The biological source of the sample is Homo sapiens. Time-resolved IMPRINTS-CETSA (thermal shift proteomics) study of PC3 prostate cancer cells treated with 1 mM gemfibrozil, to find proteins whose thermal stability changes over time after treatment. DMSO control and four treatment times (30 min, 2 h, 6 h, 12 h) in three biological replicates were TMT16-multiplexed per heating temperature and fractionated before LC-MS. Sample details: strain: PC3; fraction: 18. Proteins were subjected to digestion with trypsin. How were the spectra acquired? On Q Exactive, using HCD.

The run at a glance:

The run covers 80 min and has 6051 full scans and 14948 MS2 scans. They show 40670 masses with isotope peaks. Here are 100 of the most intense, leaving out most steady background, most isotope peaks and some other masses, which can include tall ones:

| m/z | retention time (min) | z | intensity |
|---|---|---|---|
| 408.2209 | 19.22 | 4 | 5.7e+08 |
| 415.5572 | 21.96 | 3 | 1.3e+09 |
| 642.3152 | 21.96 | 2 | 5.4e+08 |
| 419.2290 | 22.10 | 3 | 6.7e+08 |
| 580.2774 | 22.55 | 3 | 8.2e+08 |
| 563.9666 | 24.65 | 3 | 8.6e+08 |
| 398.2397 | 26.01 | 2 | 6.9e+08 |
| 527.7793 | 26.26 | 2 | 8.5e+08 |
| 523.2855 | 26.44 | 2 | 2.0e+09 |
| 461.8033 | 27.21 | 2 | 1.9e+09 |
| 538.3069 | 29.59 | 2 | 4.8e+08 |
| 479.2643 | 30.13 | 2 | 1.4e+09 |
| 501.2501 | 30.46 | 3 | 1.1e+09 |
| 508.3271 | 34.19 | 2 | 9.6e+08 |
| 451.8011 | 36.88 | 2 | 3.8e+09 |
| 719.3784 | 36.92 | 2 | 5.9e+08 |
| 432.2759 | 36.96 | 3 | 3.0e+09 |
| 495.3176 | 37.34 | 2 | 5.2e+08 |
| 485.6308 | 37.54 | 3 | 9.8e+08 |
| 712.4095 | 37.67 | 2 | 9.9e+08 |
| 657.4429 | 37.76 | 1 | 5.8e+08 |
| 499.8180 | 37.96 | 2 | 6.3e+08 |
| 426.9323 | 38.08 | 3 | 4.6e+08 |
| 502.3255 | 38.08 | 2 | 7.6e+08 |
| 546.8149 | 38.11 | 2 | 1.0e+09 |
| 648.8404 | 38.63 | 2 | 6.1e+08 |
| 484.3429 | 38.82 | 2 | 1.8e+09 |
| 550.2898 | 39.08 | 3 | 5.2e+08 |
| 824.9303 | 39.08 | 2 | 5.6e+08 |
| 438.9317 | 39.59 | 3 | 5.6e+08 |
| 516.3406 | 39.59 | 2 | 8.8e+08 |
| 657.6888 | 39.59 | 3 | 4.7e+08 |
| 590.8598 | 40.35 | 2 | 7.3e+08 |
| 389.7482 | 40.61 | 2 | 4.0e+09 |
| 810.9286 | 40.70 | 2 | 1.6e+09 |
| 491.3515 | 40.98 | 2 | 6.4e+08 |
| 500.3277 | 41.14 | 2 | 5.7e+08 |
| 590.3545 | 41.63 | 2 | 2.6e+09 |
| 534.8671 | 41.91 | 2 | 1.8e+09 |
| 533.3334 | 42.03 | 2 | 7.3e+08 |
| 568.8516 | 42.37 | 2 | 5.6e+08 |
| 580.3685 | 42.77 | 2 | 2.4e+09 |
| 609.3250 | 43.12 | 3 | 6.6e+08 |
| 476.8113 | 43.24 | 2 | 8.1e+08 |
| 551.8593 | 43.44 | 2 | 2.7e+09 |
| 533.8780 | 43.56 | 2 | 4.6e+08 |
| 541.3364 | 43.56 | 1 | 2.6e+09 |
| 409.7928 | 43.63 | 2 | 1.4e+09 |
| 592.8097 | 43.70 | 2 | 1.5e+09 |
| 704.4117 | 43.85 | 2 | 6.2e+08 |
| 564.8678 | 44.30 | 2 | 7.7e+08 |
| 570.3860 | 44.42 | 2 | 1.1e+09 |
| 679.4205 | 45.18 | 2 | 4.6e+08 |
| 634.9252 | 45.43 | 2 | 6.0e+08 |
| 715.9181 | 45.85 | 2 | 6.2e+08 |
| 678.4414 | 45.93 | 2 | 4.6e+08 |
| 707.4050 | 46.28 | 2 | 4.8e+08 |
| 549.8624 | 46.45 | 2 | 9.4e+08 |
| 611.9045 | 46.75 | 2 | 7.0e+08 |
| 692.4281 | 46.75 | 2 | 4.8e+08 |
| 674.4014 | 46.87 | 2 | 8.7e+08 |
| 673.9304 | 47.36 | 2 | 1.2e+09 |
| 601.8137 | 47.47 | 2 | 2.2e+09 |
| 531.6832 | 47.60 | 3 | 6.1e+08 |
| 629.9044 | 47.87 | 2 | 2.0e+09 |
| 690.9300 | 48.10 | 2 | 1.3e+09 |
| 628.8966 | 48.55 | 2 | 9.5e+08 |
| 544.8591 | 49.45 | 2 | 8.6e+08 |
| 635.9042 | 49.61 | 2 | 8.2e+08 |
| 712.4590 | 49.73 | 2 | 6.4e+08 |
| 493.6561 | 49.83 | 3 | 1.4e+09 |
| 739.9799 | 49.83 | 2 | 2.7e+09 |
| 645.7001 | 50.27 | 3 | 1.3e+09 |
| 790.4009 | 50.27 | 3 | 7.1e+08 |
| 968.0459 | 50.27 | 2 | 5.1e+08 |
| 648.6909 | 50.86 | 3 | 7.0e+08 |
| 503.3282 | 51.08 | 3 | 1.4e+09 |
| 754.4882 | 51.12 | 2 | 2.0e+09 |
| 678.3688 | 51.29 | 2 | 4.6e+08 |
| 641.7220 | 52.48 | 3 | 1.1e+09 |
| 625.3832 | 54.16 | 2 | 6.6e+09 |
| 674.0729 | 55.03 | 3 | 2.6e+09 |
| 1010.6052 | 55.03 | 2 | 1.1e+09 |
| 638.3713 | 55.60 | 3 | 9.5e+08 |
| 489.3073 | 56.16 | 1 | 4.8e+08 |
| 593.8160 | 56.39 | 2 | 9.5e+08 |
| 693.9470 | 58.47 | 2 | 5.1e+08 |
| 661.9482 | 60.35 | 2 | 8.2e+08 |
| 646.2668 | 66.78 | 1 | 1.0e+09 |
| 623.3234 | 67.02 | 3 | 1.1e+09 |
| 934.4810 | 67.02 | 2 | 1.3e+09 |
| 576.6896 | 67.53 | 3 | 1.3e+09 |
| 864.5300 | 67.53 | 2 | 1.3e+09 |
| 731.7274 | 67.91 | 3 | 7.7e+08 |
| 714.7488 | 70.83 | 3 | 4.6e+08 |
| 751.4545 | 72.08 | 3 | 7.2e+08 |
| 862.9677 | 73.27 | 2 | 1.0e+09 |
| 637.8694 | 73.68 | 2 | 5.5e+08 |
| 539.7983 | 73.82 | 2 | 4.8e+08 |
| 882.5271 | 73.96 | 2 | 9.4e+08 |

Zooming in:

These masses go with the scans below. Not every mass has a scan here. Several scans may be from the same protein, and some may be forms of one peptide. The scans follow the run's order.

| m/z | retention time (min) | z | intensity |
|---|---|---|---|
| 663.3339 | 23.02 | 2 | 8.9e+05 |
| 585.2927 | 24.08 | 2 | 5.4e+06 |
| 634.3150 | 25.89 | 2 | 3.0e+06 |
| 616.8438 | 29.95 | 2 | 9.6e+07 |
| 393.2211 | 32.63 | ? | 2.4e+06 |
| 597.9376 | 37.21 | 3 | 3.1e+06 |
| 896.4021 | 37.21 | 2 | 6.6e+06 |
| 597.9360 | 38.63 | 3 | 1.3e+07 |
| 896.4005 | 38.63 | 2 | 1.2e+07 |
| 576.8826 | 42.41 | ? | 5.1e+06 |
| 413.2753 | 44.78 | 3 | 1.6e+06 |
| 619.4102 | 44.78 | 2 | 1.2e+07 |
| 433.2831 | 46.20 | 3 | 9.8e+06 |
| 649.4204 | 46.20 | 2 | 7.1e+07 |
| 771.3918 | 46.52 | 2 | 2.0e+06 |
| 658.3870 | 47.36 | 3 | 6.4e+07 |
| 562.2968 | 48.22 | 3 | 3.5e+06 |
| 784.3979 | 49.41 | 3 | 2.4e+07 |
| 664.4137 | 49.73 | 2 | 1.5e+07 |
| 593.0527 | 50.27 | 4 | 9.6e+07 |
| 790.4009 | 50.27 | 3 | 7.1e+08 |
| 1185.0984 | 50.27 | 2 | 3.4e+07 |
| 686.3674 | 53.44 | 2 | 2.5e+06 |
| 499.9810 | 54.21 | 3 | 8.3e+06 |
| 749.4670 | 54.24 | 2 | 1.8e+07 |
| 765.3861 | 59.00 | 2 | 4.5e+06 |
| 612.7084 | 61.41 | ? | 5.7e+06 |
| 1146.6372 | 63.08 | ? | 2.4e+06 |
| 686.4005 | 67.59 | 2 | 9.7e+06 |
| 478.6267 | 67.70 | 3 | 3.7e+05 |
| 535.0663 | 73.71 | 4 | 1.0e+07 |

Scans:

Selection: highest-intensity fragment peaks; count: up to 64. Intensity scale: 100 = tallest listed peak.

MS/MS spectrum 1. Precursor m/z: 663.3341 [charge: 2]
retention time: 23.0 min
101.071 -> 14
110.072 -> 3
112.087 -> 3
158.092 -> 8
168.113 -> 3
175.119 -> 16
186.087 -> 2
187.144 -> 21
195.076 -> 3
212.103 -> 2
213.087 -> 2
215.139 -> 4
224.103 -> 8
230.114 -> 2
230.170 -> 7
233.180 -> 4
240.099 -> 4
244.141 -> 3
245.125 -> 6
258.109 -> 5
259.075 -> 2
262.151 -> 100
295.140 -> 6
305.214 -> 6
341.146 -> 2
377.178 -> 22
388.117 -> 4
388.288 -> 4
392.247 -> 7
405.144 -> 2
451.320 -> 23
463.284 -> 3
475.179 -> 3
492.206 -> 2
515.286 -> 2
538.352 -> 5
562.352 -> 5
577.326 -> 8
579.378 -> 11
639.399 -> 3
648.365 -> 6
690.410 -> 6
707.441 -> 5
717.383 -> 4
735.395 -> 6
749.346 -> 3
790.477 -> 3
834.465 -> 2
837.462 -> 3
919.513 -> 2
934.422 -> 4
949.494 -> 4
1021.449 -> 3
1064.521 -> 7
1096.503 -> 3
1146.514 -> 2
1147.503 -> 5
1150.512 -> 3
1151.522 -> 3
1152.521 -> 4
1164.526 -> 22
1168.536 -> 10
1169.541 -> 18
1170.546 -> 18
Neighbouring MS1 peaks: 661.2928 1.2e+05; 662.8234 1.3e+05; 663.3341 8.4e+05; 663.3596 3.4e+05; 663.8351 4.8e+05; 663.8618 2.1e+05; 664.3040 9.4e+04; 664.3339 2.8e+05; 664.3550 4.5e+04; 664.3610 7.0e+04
Best match: (tmtpro)-SANASVDDSR
Est. probability: 0.99
Also possible: n/a
Peak assignments: y1 (175.119), y2 (262.151), y3 (377.178), y4 (492.206), y7 (749.346), y9 (934.422), b1 (392.247), b2 (463.284), b3 (577.326), b4 (648.365), b5 (735.395), b6 (834.465), b7 (949.494), b8 (1064.521), y1-17 (158.092), y2-18 (244.141), y2-17 (245.125), y4-17 (475.179), b5-18 (717.383), int. AN (186.087), immonium R-17 (112.087), whole tag (305.214)

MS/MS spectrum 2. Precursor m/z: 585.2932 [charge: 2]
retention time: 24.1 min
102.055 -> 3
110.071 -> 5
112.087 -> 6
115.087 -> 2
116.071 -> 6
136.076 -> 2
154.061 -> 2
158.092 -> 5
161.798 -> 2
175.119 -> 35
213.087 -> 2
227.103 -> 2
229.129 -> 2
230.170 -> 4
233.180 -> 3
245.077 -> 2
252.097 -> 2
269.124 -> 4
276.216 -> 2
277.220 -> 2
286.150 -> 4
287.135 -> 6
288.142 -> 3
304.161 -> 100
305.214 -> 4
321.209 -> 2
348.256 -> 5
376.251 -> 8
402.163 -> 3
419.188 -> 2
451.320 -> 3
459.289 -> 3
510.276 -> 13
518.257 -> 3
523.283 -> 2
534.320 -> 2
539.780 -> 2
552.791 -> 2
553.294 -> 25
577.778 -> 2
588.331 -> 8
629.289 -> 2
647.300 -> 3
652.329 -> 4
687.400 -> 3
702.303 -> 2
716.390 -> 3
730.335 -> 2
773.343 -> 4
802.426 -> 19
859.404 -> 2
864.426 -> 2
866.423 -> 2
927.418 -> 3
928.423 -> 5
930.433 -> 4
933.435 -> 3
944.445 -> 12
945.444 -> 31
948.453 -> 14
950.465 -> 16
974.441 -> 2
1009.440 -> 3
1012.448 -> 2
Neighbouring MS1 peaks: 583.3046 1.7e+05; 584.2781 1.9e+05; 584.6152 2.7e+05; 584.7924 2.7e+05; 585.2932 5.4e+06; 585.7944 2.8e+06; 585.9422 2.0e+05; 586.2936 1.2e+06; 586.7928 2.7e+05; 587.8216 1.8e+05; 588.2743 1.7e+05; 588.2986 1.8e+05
Best match: (tmtpro)-AM(ox)EVDER
Est. probability: 0.99
Also possible: n/a
Peak assignments: y1 (175.119), y2 (304.161), y3 (419.188), y4 (518.257), y5 (647.300), b1 (376.251), b2 (523.283), b3 (652.329), b5 (866.423), y1-17 (158.092), y2-18 (286.150), y2-17 (287.135), y3-17 (402.163), y5-18 (629.289), y6-64 (730.335), b2-64 (459.289), b3-64 (588.331), b4-64 (687.400), b5-64 (802.426), a1 (348.256), precursor-64^2 (553.294), int. DE (245.077), immonium E (102.055), immonium R-17 (112.087), whole tag (305.214)

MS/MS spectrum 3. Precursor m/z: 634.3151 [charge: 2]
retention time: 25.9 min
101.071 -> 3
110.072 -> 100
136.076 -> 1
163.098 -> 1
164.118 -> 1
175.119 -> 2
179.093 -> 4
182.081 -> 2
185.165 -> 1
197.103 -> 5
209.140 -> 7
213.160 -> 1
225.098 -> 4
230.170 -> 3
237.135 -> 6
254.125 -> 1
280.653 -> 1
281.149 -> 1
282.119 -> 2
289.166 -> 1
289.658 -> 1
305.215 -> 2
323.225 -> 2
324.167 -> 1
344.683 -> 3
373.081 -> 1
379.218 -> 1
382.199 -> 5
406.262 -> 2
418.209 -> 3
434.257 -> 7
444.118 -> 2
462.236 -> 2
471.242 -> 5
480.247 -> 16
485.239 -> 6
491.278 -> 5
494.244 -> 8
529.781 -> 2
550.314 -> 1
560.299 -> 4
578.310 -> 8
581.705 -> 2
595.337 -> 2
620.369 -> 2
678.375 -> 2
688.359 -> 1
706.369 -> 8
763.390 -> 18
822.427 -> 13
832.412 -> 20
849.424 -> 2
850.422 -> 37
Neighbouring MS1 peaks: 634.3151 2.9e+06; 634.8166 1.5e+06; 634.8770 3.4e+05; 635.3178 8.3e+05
Best match: (tmtpro)-EGSQGSHVY
Est. probability: 0.99
Also possible: n/a
Peak assignments: y1 (182.081), y2 (281.149), y3 (418.209), b1 (434.257), b2 (491.278), b3 (578.310), b4 (706.369), b5 (763.390), b6 (850.422), b7^2 (494.244), b3-18 (560.299), b4-18 (688.359), b6-18 (832.412), b7-18^2 (485.239), a1 (406.262), a3 (550.314), a4 (678.375), a6 (822.427), int. SH-28 (197.103), int. HV-28 (209.140), int. SH (225.098), int. HV (237.135), int. GSH (282.119), int. SHV (324.167), immonium Q (101.071), immonium H (110.072), immonium Y (136.076), whole tag (305.215)

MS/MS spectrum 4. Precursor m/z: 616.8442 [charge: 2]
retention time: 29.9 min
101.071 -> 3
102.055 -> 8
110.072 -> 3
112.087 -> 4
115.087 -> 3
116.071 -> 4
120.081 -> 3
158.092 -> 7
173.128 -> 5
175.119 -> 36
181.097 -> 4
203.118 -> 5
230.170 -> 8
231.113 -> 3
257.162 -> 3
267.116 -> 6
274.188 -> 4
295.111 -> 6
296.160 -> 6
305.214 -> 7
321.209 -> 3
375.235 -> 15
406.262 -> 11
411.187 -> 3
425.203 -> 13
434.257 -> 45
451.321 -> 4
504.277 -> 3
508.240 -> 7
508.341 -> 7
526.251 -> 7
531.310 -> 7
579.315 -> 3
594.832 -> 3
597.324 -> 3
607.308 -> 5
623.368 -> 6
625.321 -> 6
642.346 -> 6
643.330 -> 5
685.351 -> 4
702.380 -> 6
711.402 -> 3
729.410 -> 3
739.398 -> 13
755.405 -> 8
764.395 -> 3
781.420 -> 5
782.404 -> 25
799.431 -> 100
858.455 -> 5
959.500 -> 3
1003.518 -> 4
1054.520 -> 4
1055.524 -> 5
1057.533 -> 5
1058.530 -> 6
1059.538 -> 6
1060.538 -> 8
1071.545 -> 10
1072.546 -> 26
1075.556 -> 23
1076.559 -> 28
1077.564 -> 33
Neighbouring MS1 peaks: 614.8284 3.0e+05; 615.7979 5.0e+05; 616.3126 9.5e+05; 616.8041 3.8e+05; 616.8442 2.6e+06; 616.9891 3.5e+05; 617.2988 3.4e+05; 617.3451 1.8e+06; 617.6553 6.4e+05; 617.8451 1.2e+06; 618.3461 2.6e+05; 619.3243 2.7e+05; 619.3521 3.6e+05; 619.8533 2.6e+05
Best match: (tmtpro)-EPPTETVR
Est. probability: 0.99
Also possible: n/a
Peak assignments: y1 (175.119), y2 (274.188), y3 (375.235), y4 (504.277), y6 (702.380), y7 (799.431), b1 (434.257), b2 (531.310), b4 (729.410), b5 (858.455), b6 (959.500), y1-17 (158.092), y2-17 (257.162), y6-17 (685.351), y7-18 (781.420), y7-17 (782.404), b4-18 (711.402), a1 (406.262), int. PPT (296.160), int. PPTE (425.203), int. PPTET (526.251), int. PPTETV (625.321), immonium E (102.055), immonium R-17 (112.087), whole tag (305.214)

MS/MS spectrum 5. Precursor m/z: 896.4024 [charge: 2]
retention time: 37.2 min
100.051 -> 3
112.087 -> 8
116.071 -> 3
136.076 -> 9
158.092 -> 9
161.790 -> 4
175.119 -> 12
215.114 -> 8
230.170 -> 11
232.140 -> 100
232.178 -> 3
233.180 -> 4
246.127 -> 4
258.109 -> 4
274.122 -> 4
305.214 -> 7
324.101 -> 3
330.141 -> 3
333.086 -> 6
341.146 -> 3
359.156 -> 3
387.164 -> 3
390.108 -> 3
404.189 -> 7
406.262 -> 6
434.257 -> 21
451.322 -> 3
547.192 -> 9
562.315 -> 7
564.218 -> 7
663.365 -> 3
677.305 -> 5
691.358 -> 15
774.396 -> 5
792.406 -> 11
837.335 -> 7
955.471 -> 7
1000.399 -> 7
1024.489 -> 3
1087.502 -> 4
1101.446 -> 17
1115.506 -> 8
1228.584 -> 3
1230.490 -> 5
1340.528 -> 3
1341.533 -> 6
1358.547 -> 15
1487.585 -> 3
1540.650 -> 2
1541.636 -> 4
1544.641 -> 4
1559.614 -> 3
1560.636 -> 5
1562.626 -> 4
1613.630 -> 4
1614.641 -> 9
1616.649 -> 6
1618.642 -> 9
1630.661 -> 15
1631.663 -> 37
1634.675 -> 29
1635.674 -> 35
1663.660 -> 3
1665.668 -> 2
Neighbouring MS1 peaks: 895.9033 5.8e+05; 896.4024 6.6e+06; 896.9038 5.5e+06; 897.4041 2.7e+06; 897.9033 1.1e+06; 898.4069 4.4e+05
Best match: (tmtpro)-EQETYC(cam)IC(cam)GN(deam)GR
Est. probability: 0.99
Also possible: n/a
Peak assignments: y1 (175.119), y2 (232.140), y4 (404.189), y5 (564.218), y6 (677.305), y7 (837.335), y8 (1000.399), y9 (1101.446), y10 (1230.490), y11 (1358.547), b1 (434.257), b2 (562.315), b3 (691.358), b4 (792.406), b5 (955.471), b6 (1115.506), b7 (1228.584), y1-17 (158.092), y2-17 (215.114), y3-17 (330.141), y4-17 (387.164), y5-17 (547.192), y11-18 (1340.528), b4-18 (774.396), a1 (406.262), a3 (663.365), a6 (1087.502), int. C(cam)I-28 (246.127), int. QE (258.109), int. C(cam)I (274.122), int. YC(cam) (324.101), int. C(cam)GN(deam) (333.086), int. QET-18 (341.146), int. QET (359.156), int. C(cam)GN(deam)G (390.108), immonium R-17 (112.087), immonium Y (136.076), whole tag (305.214)

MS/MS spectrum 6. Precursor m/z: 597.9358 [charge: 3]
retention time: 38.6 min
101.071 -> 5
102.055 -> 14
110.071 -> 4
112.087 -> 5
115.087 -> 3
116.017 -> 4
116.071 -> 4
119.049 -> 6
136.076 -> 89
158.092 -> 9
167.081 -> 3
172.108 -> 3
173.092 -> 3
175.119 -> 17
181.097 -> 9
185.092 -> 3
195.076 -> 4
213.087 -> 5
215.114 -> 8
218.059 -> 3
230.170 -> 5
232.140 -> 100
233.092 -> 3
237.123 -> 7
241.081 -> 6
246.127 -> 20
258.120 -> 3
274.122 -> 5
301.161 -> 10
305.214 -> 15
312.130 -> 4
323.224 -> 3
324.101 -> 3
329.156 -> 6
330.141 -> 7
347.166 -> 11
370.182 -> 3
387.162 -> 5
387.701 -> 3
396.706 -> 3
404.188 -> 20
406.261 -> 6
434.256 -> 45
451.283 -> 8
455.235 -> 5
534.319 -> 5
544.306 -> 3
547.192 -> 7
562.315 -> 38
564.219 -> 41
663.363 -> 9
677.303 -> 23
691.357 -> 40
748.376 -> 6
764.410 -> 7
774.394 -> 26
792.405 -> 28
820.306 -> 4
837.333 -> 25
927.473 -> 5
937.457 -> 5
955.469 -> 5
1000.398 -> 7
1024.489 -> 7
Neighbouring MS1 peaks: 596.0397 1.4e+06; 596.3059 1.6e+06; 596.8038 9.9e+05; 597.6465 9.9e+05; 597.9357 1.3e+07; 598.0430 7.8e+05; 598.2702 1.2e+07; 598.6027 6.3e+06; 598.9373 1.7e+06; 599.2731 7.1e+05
Same neutral mass as scan 5, at another charge. Shared peaks include scan 5's b5, y1, y2, y4, y5, y6, y7 and y8.
Best match: (tmtpro)-EQETYC(cam)IC(cam)GN(deam)GR
Est. probability: 0.99
Also possible: n/a
Peak assignments: y1 (175.119), y2 (232.140), y3 (347.166), y4 (404.188), y5 (564.219), y6 (677.303), y7 (837.333), y8 (1000.398), b1 (434.256), b2 (562.315), b3 (691.357), b4 (792.405), b5 (955.469), y1-17 (158.092), y2-17 (215.114), y3-18 (329.156), y3-17 (330.141), y4-17 (387.162), y5-17 (547.192), y7-17 (820.306), b2-18 (544.306), b4-18 (774.394), b5-18 (937.457), a1 (406.261), a2 (534.319), a3 (663.363), a4 (764.410), a5 (927.473), int. C(cam)G (218.059), int. C(cam)I-28 (246.127), int. C(cam)I (274.122), int. YC(cam) (324.101), immonium Q (101.071), immonium E (102.055), immonium R-17 (112.087), immonium Y (136.076), whole tag (305.214)

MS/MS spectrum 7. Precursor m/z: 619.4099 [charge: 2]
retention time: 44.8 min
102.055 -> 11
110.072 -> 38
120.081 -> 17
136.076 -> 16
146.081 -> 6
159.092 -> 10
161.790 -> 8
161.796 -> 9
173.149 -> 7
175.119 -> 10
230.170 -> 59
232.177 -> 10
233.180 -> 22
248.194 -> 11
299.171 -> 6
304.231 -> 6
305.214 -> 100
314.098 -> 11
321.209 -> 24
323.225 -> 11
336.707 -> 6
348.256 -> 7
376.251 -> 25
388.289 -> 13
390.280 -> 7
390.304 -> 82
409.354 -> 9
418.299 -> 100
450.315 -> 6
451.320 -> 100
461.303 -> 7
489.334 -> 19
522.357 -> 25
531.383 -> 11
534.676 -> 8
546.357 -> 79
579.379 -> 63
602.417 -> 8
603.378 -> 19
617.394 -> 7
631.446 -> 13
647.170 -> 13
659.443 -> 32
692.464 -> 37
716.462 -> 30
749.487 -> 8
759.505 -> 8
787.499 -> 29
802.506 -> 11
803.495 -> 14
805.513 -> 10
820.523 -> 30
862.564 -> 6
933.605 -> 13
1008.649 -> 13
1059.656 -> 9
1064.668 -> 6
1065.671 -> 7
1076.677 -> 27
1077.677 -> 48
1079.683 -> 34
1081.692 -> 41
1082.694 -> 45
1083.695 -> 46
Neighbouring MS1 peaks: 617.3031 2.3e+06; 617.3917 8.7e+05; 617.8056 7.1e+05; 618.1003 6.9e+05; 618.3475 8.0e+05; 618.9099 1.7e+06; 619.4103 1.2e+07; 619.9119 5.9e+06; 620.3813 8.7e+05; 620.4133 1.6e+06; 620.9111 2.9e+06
Best match: (tmtpro)-ALGGLAK(tmtpro)
Est. probability: 0.99
Also possible: n/a
Peak assignments: y1 (451.320), y2 (522.357), y4 (692.464), y5 (749.487), y6 (862.564), b1 (376.251), b2 (489.334), b3 (546.357), b4 (603.378), b5 (716.462), b6 (787.499), a1 (348.256), a6 (759.505), int. GGLA (299.171), whole tag (305.214)

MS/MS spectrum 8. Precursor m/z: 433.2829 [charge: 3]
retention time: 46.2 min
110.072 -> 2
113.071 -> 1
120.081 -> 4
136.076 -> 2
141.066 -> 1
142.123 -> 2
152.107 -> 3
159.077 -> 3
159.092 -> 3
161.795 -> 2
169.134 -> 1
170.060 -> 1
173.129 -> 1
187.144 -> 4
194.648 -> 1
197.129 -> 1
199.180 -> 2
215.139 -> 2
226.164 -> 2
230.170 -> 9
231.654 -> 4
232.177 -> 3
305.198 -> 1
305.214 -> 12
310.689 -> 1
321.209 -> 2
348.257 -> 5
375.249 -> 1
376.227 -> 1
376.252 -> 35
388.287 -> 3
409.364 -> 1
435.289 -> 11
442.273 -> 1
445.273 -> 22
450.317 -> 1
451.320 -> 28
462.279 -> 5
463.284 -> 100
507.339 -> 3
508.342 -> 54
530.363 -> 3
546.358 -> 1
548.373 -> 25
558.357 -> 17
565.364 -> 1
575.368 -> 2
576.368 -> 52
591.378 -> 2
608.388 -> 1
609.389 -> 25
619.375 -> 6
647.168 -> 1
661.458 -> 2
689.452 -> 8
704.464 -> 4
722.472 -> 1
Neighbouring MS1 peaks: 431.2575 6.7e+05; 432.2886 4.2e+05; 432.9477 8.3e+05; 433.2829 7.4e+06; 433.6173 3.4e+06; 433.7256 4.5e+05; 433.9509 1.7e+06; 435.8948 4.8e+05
Best match: (tmtpro)-ASILTGK(tmtpro)
Est. probability: 0.99
Also possible: n/a
Peak assignments: y1 (451.320), y1^2 (226.164), y2 (508.342), y3 (609.389), y3^2 (305.198), y4 (722.472), b1 (376.252), b2 (463.284), b3 (576.368), b4 (689.452), y3-18 (591.378), y4-18 (704.464), b2-18 (445.273), b3-18 (558.357), a1 (348.257), a2 (435.289), a3 (548.373), a4 (661.458), int. TG-18 (141.066), int. TG (159.077), int. LT-28 (187.144), int. LT-18 (197.129), int. LT (215.139), whole tag (305.214)

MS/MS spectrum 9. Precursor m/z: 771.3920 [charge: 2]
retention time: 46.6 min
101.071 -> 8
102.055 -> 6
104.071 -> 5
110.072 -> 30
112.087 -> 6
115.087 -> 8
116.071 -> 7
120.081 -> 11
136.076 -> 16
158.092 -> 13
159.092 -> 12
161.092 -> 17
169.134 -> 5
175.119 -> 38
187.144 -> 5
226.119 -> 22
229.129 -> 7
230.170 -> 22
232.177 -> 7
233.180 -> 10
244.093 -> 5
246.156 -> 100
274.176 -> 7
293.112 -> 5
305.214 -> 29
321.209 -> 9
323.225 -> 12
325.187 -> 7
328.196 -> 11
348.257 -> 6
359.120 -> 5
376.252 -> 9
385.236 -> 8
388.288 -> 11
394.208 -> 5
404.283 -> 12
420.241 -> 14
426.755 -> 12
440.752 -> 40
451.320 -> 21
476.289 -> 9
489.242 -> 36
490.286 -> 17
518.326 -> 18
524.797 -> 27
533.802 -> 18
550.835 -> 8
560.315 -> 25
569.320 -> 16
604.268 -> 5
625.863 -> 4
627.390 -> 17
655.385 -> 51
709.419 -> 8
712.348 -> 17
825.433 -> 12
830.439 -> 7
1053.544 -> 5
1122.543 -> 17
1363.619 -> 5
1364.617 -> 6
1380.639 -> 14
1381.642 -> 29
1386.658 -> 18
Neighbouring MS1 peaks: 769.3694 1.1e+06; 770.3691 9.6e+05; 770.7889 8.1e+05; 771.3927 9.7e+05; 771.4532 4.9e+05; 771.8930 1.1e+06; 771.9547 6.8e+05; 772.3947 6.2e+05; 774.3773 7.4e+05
Best match: (tmtpro)-DYELIDQDAR
Est. probability: 0.99
Also possible: n/a
Peak assignments: y1 (175.119), y2 (246.156), y4 (489.242), y5 (604.268), y7 (830.439), y9 (1122.543), b1 (420.241), b3 (712.348), b4 (825.433), b6 (1053.544), y1-17 (158.092), y2-17 (229.129), int. DQD (359.120), immonium Q (101.071), immonium E (102.055), immonium R-17 (112.087), immonium Y (136.076), whole tag (305.214)

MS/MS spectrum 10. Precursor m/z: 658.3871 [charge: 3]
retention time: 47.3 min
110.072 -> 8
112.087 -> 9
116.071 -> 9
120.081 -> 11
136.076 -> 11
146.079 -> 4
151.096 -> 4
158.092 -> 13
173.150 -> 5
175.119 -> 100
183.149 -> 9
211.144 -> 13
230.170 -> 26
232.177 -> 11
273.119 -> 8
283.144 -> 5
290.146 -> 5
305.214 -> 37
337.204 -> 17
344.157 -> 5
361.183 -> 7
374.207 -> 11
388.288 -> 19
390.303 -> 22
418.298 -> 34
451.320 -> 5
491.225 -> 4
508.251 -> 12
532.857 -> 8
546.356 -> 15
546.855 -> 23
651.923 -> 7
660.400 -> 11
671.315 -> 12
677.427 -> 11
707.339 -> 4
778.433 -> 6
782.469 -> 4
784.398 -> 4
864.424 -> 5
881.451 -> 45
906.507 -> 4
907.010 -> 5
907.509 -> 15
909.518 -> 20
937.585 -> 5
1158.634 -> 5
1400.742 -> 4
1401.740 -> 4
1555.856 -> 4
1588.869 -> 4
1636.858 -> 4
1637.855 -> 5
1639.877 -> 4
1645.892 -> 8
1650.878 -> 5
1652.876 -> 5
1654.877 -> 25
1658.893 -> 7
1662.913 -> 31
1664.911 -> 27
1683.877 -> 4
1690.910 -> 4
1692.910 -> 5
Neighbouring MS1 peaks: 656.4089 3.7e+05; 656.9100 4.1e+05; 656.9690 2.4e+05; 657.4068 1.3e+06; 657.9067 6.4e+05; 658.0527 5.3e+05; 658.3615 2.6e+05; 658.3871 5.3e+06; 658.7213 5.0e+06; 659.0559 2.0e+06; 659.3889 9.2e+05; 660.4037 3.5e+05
Best match: (tmtpro)-IQNK(tmtpro)PLYFADR
Est. probability: 0.99
Also possible: n/a
Peak assignments: y1 (175.119), y2 (290.146), y3 (361.183), y4 (508.251), y5 (671.315), y6 (784.398), y7 (881.451), y10 (1555.856), y10^2 (778.433), b1 (418.298), b2 (546.356), b3 (660.400), b4^2 (546.855), b6^2 (651.923), y1-17 (158.092), y2-17 (273.119), y3-17 (344.157), y4-17 (491.225), y7-17 (864.424), a1 (390.303), int. PL-28 (183.149), int. PL (211.144), int. PLY (374.207), int. PLYFAD (707.339), immonium R-17 (112.087), immonium F (120.081), immonium Y (136.076), whole tag (305.214)

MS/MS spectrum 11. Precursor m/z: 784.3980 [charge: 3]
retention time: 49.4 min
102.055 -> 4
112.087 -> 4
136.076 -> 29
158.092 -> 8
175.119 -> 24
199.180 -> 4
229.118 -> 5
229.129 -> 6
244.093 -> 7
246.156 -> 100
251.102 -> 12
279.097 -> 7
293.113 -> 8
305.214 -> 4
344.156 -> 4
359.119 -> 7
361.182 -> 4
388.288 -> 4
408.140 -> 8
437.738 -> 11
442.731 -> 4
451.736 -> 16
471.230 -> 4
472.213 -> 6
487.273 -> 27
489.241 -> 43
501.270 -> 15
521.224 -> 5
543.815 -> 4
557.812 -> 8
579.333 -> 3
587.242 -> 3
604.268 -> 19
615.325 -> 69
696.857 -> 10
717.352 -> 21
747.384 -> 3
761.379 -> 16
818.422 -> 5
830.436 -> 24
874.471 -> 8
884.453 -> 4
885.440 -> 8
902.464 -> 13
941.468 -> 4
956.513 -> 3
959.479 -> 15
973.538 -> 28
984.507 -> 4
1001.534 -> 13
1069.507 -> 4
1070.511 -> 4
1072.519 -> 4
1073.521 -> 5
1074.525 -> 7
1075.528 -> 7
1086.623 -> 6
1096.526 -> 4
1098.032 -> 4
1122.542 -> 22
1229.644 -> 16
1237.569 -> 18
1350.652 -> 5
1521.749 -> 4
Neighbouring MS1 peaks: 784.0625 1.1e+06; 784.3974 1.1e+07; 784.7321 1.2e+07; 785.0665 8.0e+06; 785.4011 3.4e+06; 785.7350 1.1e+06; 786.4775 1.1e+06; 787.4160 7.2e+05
Best match: (tmtpro)-RAEDGS(-h2o)VIDYELIDQDAR
Est. probability: 0.45
Also possible: (tmtpro)-RAED(-h2o)GSVIDYELIDQDAR (0.35); (tmtpro)-RAE(-h2o)DGSVIDYELIDQDAR (0.05)
Peak assignments (first sequence): y1 (175.119), y2 (246.156), y3 (361.182), y4 (489.241), y5 (604.268), y6 (717.352), y7 (830.436), y8 (959.479), y9 (1122.542), y10 (1237.569), y11 (1350.652), b6 (902.464), b6^2 (451.736), b7 (1001.534), b7^2 (501.270), b8^2 (557.812), b9 (1229.644), b9^2 (615.325), b10^2 (696.857), b11 (1521.749), b11^2 (761.379), y1-17 (158.092), y2-17 (229.129), y3-17 (344.156), y4-18 (471.230), y4-17 (472.213), y5-17 (587.242), y8-18 (941.468), b6-18 (884.453), b6-17 (885.440), b6-18^2 (442.731), b7-17 (984.507), a6 (874.471), a7 (973.538), int. ID (229.118), int. DQ (244.093), int. DY-28 (251.102), int. DY (279.097), int. YE (293.113), int. DQD (359.119), int. DYE (408.140), int. IDYE (521.224), immonium E (102.055), immonium R-17 (112.087), immonium Y (136.076), whole tag (305.214)

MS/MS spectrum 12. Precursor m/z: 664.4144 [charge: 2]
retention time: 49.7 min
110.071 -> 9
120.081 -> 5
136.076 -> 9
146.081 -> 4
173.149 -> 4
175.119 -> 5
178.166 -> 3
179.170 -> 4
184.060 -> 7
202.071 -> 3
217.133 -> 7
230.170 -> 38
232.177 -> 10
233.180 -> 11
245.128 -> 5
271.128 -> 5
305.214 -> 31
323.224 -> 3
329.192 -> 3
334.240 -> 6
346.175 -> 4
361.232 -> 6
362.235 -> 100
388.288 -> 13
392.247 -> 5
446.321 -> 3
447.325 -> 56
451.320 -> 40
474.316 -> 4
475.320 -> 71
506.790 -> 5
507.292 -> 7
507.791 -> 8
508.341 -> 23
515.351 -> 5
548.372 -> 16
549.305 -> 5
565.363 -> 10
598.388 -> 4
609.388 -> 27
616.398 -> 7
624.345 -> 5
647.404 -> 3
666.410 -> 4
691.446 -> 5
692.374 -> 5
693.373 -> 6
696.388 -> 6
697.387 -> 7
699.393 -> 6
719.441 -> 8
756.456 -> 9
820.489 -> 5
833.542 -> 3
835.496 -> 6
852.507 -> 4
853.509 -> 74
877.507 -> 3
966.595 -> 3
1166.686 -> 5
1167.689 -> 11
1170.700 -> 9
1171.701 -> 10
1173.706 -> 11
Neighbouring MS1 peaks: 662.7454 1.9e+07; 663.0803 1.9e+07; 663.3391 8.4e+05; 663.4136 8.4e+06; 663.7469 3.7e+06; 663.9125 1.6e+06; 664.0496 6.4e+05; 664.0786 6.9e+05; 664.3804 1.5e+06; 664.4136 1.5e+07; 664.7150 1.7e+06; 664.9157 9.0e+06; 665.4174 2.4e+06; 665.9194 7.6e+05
Best match: (tmtpro)-GIPFTGK(tmtpro)
Est. probability: 0.99
Also possible: n/a
Peak assignments: y1 (451.320), y2 (508.341), y3 (609.388), y4 (756.456), y5 (853.509), y6 (966.595), b1 (362.235), b2 (475.320), b4 (719.441), b5 (820.489), b6 (877.507), y5-18 (835.496), a1 (334.240), a2 (447.325), a4 (691.446), int. PF-28 (217.133), int. PF (245.128), int. PFT (346.175), immonium F (120.081), whole tag (305.214)

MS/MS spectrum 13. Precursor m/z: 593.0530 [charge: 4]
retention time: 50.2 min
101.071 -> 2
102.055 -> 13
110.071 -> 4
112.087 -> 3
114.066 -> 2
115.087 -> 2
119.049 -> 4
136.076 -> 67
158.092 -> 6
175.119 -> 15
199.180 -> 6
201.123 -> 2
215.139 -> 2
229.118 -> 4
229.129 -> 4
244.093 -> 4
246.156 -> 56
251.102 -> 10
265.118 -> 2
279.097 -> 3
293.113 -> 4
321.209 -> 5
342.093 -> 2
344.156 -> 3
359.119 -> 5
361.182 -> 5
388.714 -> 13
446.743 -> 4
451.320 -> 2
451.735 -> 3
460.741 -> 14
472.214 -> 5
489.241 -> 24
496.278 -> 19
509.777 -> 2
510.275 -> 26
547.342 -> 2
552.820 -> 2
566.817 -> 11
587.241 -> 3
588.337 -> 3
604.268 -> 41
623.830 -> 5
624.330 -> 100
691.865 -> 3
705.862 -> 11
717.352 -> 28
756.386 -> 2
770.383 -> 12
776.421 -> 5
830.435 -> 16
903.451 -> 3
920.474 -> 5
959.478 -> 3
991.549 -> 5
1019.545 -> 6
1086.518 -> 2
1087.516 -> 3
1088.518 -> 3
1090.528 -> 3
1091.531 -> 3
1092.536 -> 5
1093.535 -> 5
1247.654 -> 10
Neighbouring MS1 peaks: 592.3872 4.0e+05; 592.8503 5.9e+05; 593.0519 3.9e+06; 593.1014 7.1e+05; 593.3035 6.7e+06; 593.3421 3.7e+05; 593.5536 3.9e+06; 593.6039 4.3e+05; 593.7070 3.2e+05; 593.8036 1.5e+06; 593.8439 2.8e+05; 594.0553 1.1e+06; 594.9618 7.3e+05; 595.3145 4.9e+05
Relative to scan 9, the neutral mass is about 827.41 Da heavier. The peaks in common include that scan's y1, y2, y4, y5 and y7. Moved by the same mass: that scan's b1 to 1247.654 (b9 here).
Best match: (tmtpro)-RAEDGSVIDYELIDQDAR
Est. probability: 0.99
Also possible: n/a
Peak assignments: y1 (175.119), y2 (246.156), y3 (361.182), y4 (489.241), y5 (604.268), y6 (717.352), y7 (830.435), y8 (959.478), b4 (776.421), b4^2 (388.714), b6 (920.474), b6^2 (460.741), b7 (1019.545), b7^2 (510.275), b8^2 (566.817), b9 (1247.654), b9^2 (624.330), b10^2 (705.862), b11^2 (770.383), y1-17 (158.092), y2-17 (229.129), y3-17 (344.156), y4-17 (472.214), y5-17 (587.241), b6-17 (903.451), b6-18^2 (451.735), a7 (991.549), int. ID-28 (201.123), int. ID (229.118), int. DQ (244.093), int. DY-28 (251.102), int. YE-28 (265.118), int. DY (279.097), int. YE (293.113), int. DQD (359.119), immonium Q (101.071), immonium E (102.055), immonium R-17 (112.087), immonium Y (136.076)

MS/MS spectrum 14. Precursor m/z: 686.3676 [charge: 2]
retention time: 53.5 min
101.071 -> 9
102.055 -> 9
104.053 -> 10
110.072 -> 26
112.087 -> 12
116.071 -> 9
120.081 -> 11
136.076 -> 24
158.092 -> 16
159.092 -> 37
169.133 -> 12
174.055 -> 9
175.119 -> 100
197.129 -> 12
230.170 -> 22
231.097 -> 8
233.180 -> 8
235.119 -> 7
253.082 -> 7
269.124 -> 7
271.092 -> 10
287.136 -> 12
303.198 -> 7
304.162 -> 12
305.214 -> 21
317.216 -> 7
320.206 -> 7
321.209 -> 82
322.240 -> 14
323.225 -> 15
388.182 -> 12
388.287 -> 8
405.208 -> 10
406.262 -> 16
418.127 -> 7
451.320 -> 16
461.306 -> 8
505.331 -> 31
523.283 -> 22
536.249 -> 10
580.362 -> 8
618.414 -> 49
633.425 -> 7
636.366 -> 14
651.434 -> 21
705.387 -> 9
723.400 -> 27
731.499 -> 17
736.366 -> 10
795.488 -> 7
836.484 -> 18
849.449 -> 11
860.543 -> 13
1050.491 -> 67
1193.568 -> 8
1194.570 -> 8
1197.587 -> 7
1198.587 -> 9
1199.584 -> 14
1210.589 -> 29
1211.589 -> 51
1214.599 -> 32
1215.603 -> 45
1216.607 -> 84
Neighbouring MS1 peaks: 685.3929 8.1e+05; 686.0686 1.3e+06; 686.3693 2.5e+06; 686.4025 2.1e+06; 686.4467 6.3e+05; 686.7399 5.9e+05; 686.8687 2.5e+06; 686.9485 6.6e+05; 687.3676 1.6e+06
Best match: (tmtpro)-W(diox)ISIMTER
Est. probability: 0.90
Also possible: n/a
Peak assignments: y1 (175.119), y2 (304.162), y3 (405.208), y4 (536.249), y6 (736.366), y7 (849.449), b1 (523.283), b2 (636.366), b3 (723.400), b4 (836.484), y1-17 (158.092), y2-17 (287.136), y3-17 (388.182), b3-18 (705.387), immonium E (102.055), immonium M (104.053), immonium R-17 (112.087), immonium W (159.092), whole tag (305.214)

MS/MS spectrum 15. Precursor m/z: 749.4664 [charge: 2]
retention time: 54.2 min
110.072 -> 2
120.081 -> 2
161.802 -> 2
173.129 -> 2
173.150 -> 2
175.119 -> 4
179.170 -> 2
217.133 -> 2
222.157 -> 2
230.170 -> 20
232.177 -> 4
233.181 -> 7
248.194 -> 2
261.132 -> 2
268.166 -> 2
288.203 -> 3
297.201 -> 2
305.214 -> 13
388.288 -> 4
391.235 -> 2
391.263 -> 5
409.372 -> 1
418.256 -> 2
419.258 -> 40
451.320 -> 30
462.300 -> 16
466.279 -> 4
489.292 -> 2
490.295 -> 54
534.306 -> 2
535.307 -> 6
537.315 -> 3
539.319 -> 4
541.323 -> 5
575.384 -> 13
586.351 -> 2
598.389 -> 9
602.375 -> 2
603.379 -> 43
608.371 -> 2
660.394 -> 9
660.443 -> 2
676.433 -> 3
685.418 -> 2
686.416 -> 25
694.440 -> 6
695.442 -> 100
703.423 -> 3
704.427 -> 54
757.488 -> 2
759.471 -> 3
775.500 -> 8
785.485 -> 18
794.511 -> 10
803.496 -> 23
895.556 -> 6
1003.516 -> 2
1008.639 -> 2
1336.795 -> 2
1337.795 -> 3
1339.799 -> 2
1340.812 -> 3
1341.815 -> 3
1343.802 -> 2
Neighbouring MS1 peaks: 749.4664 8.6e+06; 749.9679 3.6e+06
Best match: (tmtpro)-NAITVPFK(tmtpro)
Est. probability: 0.99
Also possible: n/a
Peak assignments: y1 (451.320), y2 (598.389), y3 (695.442), y4 (794.511), y5 (895.556), y6 (1008.639), b1 (419.258), b2 (490.295), b3 (603.379), b4 (704.427), b5 (803.496), b3-17 (586.351), b4-18 (686.416), b5-18 (785.485), a1 (391.263), a2 (462.300), a3 (575.384), a4 (676.433), a5 (775.500), immonium F (120.081), whole tag (305.214)

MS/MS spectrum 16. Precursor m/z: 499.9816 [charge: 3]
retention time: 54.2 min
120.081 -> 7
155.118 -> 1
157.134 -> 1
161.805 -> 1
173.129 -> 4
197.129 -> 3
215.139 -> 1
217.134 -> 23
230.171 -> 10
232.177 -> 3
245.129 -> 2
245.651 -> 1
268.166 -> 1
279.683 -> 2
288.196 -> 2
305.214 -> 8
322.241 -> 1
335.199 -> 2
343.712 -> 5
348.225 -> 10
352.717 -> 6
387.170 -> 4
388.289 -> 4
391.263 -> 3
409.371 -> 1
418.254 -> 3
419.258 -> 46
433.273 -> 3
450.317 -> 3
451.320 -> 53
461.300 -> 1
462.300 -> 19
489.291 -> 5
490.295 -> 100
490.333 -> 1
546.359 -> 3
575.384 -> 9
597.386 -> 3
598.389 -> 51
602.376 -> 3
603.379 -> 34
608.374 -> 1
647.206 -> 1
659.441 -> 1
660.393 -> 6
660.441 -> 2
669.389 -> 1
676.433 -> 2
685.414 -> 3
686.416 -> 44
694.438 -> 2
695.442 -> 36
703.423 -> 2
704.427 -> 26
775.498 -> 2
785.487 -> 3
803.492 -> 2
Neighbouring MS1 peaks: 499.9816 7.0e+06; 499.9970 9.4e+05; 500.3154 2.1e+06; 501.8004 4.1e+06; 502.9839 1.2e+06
Same neutral mass as scan 15, at another charge and at about the same time. Recurring here: that scan's b1, b2, b3, b4, b5, y1, y2 and y3.
Best match: (tmtpro)-NAITVPFK(tmtpro)
Est. probability: 0.99
Also possible: n/a
Peak assignments: y1 (451.320), y2 (598.389), y3 (695.442), y3^2 (348.225), b1 (419.258), b2 (490.295), b3 (603.379), b4 (704.427), b5 (803.492), b4-18 (686.416), b5-18 (785.487), a1 (391.263), a2 (462.300), a3 (575.384), a4 (676.433), a5 (775.498), int. VP (197.129), int. IT (215.139), int. PF-28 (217.134), int. PF (245.129), immonium F (120.081), whole tag (305.214)

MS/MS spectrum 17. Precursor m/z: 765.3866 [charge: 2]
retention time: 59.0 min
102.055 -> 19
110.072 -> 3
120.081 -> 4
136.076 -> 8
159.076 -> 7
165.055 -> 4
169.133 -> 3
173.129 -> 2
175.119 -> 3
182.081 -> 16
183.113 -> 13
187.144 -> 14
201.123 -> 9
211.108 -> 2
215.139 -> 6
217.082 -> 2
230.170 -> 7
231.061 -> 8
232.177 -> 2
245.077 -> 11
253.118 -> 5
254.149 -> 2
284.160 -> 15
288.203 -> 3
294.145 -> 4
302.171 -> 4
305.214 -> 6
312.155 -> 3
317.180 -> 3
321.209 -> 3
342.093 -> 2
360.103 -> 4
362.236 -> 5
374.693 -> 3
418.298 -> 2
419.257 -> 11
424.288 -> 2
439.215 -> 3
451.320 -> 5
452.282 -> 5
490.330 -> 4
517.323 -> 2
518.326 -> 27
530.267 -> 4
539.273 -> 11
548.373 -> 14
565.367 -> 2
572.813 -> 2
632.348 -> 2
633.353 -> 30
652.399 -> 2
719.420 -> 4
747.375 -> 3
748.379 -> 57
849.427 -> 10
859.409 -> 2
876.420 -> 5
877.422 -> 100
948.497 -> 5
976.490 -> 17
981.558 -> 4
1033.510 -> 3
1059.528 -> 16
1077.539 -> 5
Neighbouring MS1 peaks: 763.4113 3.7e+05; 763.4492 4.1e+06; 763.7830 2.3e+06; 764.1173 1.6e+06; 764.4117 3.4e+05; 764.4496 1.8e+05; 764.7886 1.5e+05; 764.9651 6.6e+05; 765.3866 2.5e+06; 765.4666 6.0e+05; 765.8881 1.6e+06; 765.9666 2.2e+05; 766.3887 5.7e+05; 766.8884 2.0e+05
Best match: (tmtpro)-GGVDDEVTLSAY
Est. probability: 0.99
Also possible: n/a
Peak assignments: y1 (182.081), y2 (253.118), b1 (362.236), b2 (419.257), b3 (518.326), b4 (633.353), b5 (748.379), b6 (877.422), b7 (976.490), b8 (1077.539), b6-18 (859.409), b8-18 (1059.528), a3 (490.330), a6 (849.427), a7 (948.497), int. SA (159.076), int. VT-28 (173.129), int. VT-18 (183.113), int. TL-28 (187.144), int. VT (201.123), int. TL (215.139), int. DE-28 (217.082), int. DD (231.061), int. DE (245.077), int. TLS-18 (284.160), int. TLS (302.171), int. DDE-18 (342.093), int. DDE (360.103), immonium E (102.055), immonium Y (136.076), whole tag (305.214)

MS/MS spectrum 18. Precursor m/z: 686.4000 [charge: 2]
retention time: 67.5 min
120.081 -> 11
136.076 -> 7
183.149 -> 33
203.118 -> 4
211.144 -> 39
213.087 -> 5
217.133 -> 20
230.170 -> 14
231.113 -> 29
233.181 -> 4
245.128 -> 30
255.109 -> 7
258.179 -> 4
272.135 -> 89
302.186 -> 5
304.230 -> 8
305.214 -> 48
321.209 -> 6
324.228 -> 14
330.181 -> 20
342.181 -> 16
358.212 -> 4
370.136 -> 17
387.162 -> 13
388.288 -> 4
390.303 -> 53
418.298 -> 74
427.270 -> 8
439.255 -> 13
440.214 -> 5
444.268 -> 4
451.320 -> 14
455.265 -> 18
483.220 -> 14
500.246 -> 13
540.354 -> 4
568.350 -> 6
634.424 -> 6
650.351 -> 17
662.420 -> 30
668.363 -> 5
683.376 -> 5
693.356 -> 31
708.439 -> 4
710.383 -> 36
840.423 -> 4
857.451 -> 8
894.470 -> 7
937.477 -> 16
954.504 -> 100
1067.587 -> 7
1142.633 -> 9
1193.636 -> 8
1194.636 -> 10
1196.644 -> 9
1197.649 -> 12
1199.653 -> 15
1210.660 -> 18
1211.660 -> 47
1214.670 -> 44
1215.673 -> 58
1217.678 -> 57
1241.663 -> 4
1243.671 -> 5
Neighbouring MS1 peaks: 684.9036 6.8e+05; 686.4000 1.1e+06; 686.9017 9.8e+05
Best match: (tmtpro)-LPFPIIDD(-h2o)R
Est. probability: 0.85
Also possible: n/a
Peak assignments: y2 (272.135), y3 (387.162), y4 (500.246), y6 (710.383), y7 (857.451), y8 (954.504), b1 (418.298), b3 (662.420), y2-17 (255.109), y3-17 (370.136), y4-17 (483.220), y6-17 (693.356), y7-17 (840.423), y8-17 (937.477), a1 (390.303), a3 (634.424), int. PI-28 (183.149), int. PI (211.144), int. PF-28 (217.133), int. PF (245.128), int. PII (324.228), int. PFP (342.181), int. FPI (358.212), int. PIID (439.255), int. PFPI (455.265), int. PFPII (568.350), int. PFPIID (683.376), immonium F (120.081), whole tag (305.214)

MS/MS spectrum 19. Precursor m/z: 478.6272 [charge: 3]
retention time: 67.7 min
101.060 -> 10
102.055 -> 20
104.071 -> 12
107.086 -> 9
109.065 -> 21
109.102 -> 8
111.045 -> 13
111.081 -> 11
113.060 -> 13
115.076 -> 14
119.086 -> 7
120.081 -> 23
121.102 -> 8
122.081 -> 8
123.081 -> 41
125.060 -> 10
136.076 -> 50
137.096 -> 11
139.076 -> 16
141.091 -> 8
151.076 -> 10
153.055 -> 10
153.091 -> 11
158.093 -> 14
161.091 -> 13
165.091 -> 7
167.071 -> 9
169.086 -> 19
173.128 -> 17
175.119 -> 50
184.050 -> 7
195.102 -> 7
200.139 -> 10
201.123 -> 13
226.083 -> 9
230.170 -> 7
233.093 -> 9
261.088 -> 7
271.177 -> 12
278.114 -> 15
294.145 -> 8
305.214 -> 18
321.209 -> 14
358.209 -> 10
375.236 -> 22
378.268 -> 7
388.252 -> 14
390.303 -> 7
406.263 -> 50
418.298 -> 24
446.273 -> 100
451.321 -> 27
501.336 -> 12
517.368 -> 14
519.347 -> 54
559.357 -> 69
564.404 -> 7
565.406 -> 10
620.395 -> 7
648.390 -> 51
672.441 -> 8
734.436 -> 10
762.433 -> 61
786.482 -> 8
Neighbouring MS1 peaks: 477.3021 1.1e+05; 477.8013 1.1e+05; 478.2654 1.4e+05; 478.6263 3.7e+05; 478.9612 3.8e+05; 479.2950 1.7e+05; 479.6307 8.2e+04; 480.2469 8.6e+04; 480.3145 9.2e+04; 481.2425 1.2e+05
Best match: (tmtpro)-TLENLLASIR
Est. probability: 0.99
Also possible: n/a
Peak assignments: y1 (175.119), y3 (375.236), y4 (446.273), y5 (559.357), y6 (672.441), y7 (786.482), b1 (406.263), b2 (519.347), b3 (648.390), b4 (762.433), y1-17 (158.093), y2-17 (271.177), y3-17 (358.209), b2-18 (501.336), a1 (378.268), a3 (620.395), a4 (734.436), int. SI-28 (173.128), int. SI (201.123), immonium E (102.055), whole tag (305.214)

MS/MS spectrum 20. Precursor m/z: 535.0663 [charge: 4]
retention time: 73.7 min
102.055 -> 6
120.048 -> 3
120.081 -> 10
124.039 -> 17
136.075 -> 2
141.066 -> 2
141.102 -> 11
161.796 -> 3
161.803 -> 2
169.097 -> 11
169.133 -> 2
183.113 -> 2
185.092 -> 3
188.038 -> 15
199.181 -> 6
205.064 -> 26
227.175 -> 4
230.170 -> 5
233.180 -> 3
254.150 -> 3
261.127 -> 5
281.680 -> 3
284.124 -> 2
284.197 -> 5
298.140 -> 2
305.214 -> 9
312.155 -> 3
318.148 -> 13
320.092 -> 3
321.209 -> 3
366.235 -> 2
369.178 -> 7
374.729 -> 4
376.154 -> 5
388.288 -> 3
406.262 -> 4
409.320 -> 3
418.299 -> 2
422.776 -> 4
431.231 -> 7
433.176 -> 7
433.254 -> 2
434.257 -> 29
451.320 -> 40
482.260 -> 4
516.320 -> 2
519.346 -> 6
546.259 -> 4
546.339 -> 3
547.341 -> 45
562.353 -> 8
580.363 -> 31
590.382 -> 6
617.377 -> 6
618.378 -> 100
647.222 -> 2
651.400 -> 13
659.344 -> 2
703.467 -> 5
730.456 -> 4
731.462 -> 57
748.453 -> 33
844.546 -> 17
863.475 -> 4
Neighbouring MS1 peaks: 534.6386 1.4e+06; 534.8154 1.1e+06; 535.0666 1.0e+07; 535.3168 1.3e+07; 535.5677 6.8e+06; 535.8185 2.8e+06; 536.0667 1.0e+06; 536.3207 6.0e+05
Best match: (tmtpro)-ELAILLGM(ox)LDPAEK(tmtpro)
Est. probability: 0.99
Also possible: n/a
Peak assignments: y1 (451.320), y2 (580.363), y3 (651.400), y4 (748.453), y4^2 (374.729), y5 (863.475), b1 (434.257), b2 (547.341), b3 (618.378), b4 (731.462), b5 (844.546), y2-18 (562.353), y2-18^2 (281.680), a1 (406.262), a2 (519.346), a3 (590.382), a4 (703.467), int. PA-28 (141.102), int. PA (169.097), int. IL-28 (199.181), int. GM(ox) (205.064), int. IL (227.175), int. M(ox)L (261.127), int. DPA (284.124), int. LLG (284.197), int. PAE (298.140), int. LGM(ox) (318.148), int. M(ox)LD (376.154), int. LLGM(ox) (431.231), int. GM(ox)LD (433.176), immonium E (102.055), whole tag (305.214)

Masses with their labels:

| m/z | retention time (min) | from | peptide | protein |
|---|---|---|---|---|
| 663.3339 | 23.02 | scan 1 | (tmtpro)-SANASVDDSR | UBA1 |
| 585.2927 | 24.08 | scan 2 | (tmtpro)-AM(ox)EVDER | PSMC3 |
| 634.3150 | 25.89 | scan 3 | (tmtpro)-EGSQGSHVY | A2M of Bos taurus, a contaminant |
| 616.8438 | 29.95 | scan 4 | (tmtpro)-EPPTETVR | A2M of Bos taurus, a contaminant |
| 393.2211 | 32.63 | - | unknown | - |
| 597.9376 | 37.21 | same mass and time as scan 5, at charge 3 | (tmtpro)-EQETYC(cam)IC(cam)GN(deam)GR | A2M of Bos taurus, a contaminant |
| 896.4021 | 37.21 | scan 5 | (tmtpro)-EQETYC(cam)IC(cam)GN(deam)GR | A2M of Bos taurus, a contaminant |
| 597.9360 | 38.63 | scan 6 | (tmtpro)-EQETYC(cam)IC(cam)GN(deam)GR | A2M of Bos taurus, a contaminant |
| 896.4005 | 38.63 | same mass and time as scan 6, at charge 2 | (tmtpro)-EQETYC(cam)IC(cam)GN(deam)GR | A2M of Bos taurus, a contaminant |
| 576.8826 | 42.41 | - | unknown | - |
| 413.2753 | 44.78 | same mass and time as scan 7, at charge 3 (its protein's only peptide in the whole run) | (tmtpro)-ALGGLAK(tmtpro) | ANKRD35 (rests on one peptide) |
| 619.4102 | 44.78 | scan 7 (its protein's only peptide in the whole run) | (tmtpro)-ALGGLAK(tmtpro) | ANKRD35 (rests on one peptide) |
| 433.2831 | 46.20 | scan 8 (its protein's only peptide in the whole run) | (tmtpro)-ASILTGK(tmtpro) | GNS (rests on one peptide) |
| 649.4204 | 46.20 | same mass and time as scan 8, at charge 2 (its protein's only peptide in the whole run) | (tmtpro)-ASILTGK(tmtpro) | GNS (rests on one peptide) |
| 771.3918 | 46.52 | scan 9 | (tmtpro)-DYELIDQDAR | ANXA2 |
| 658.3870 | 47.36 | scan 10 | (tmtpro)-IQNK(tmtpro)PLYFADR | ANXA2 |
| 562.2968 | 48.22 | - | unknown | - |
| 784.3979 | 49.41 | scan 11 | (tmtpro)-RAEDGS(-h2o)VIDYELIDQDAR (site uncertain) | ANXA2 |
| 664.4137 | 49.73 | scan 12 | (tmtpro)-GIPFTGK(tmtpro) | A2M of Bos taurus, a contaminant |
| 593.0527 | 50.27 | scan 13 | (tmtpro)-RAEDGSVIDYELIDQDAR | ANXA2 |
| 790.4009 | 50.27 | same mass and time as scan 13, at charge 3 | (tmtpro)-RAEDGSVIDYELIDQDAR | ANXA2 |
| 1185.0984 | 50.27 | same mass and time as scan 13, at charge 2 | (tmtpro)-RAEDGSVIDYELIDQDAR | ANXA2 |
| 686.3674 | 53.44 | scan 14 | (tmtpro)-W(diox)ISIMTER | ANXA2 (or a close relative) |
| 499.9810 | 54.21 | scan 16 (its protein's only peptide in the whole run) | (tmtpro)-NAITVPFK(tmtpro) | PURB (rests on one peptide) |
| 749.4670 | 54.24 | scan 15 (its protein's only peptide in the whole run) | (tmtpro)-NAITVPFK(tmtpro) | PURB (rests on one peptide) |
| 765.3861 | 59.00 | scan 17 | (tmtpro)-GGVDDEVTLSAY | A2M of Bos taurus, a contaminant |
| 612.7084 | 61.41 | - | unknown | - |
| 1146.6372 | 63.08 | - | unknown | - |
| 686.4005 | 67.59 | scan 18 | (tmtpro)-LPFPIIDD(-h2o)R | PRDX6 |
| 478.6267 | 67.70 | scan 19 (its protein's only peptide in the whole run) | (tmtpro)-TLENLLASIR | CC2D1A (rests on one peptide) |
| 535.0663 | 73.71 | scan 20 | (tmtpro)-ELAILLGM(ox)LDPAEK(tmtpro) | PRDX6 |

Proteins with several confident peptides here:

- Scans 3, 4, 5, 6, 12 and 17: 5 peptides of Alpha-2-macroglobulin (A2M, Q7SIH1, Bos taurus), a common contaminant. These scans cover residues 362-368, 727-734, 843-854, 1130-1141 and 1174-1182 of its 1510 residues.
- Scans 9, 10, 11, 13 and 14: 4 peptides of Annexin A2 (ANXA2, P07355). These scans cover residues 179-196, 213-220 and 263-273 of its 339 residues. 1 of the peptides could also come from a close relative.
- Scans 18 and 20: 2 peptides of Peroxiredoxin-6 (PRDX6, P30041). These scans cover residues 98-106 and 109-122 of its 224 residues.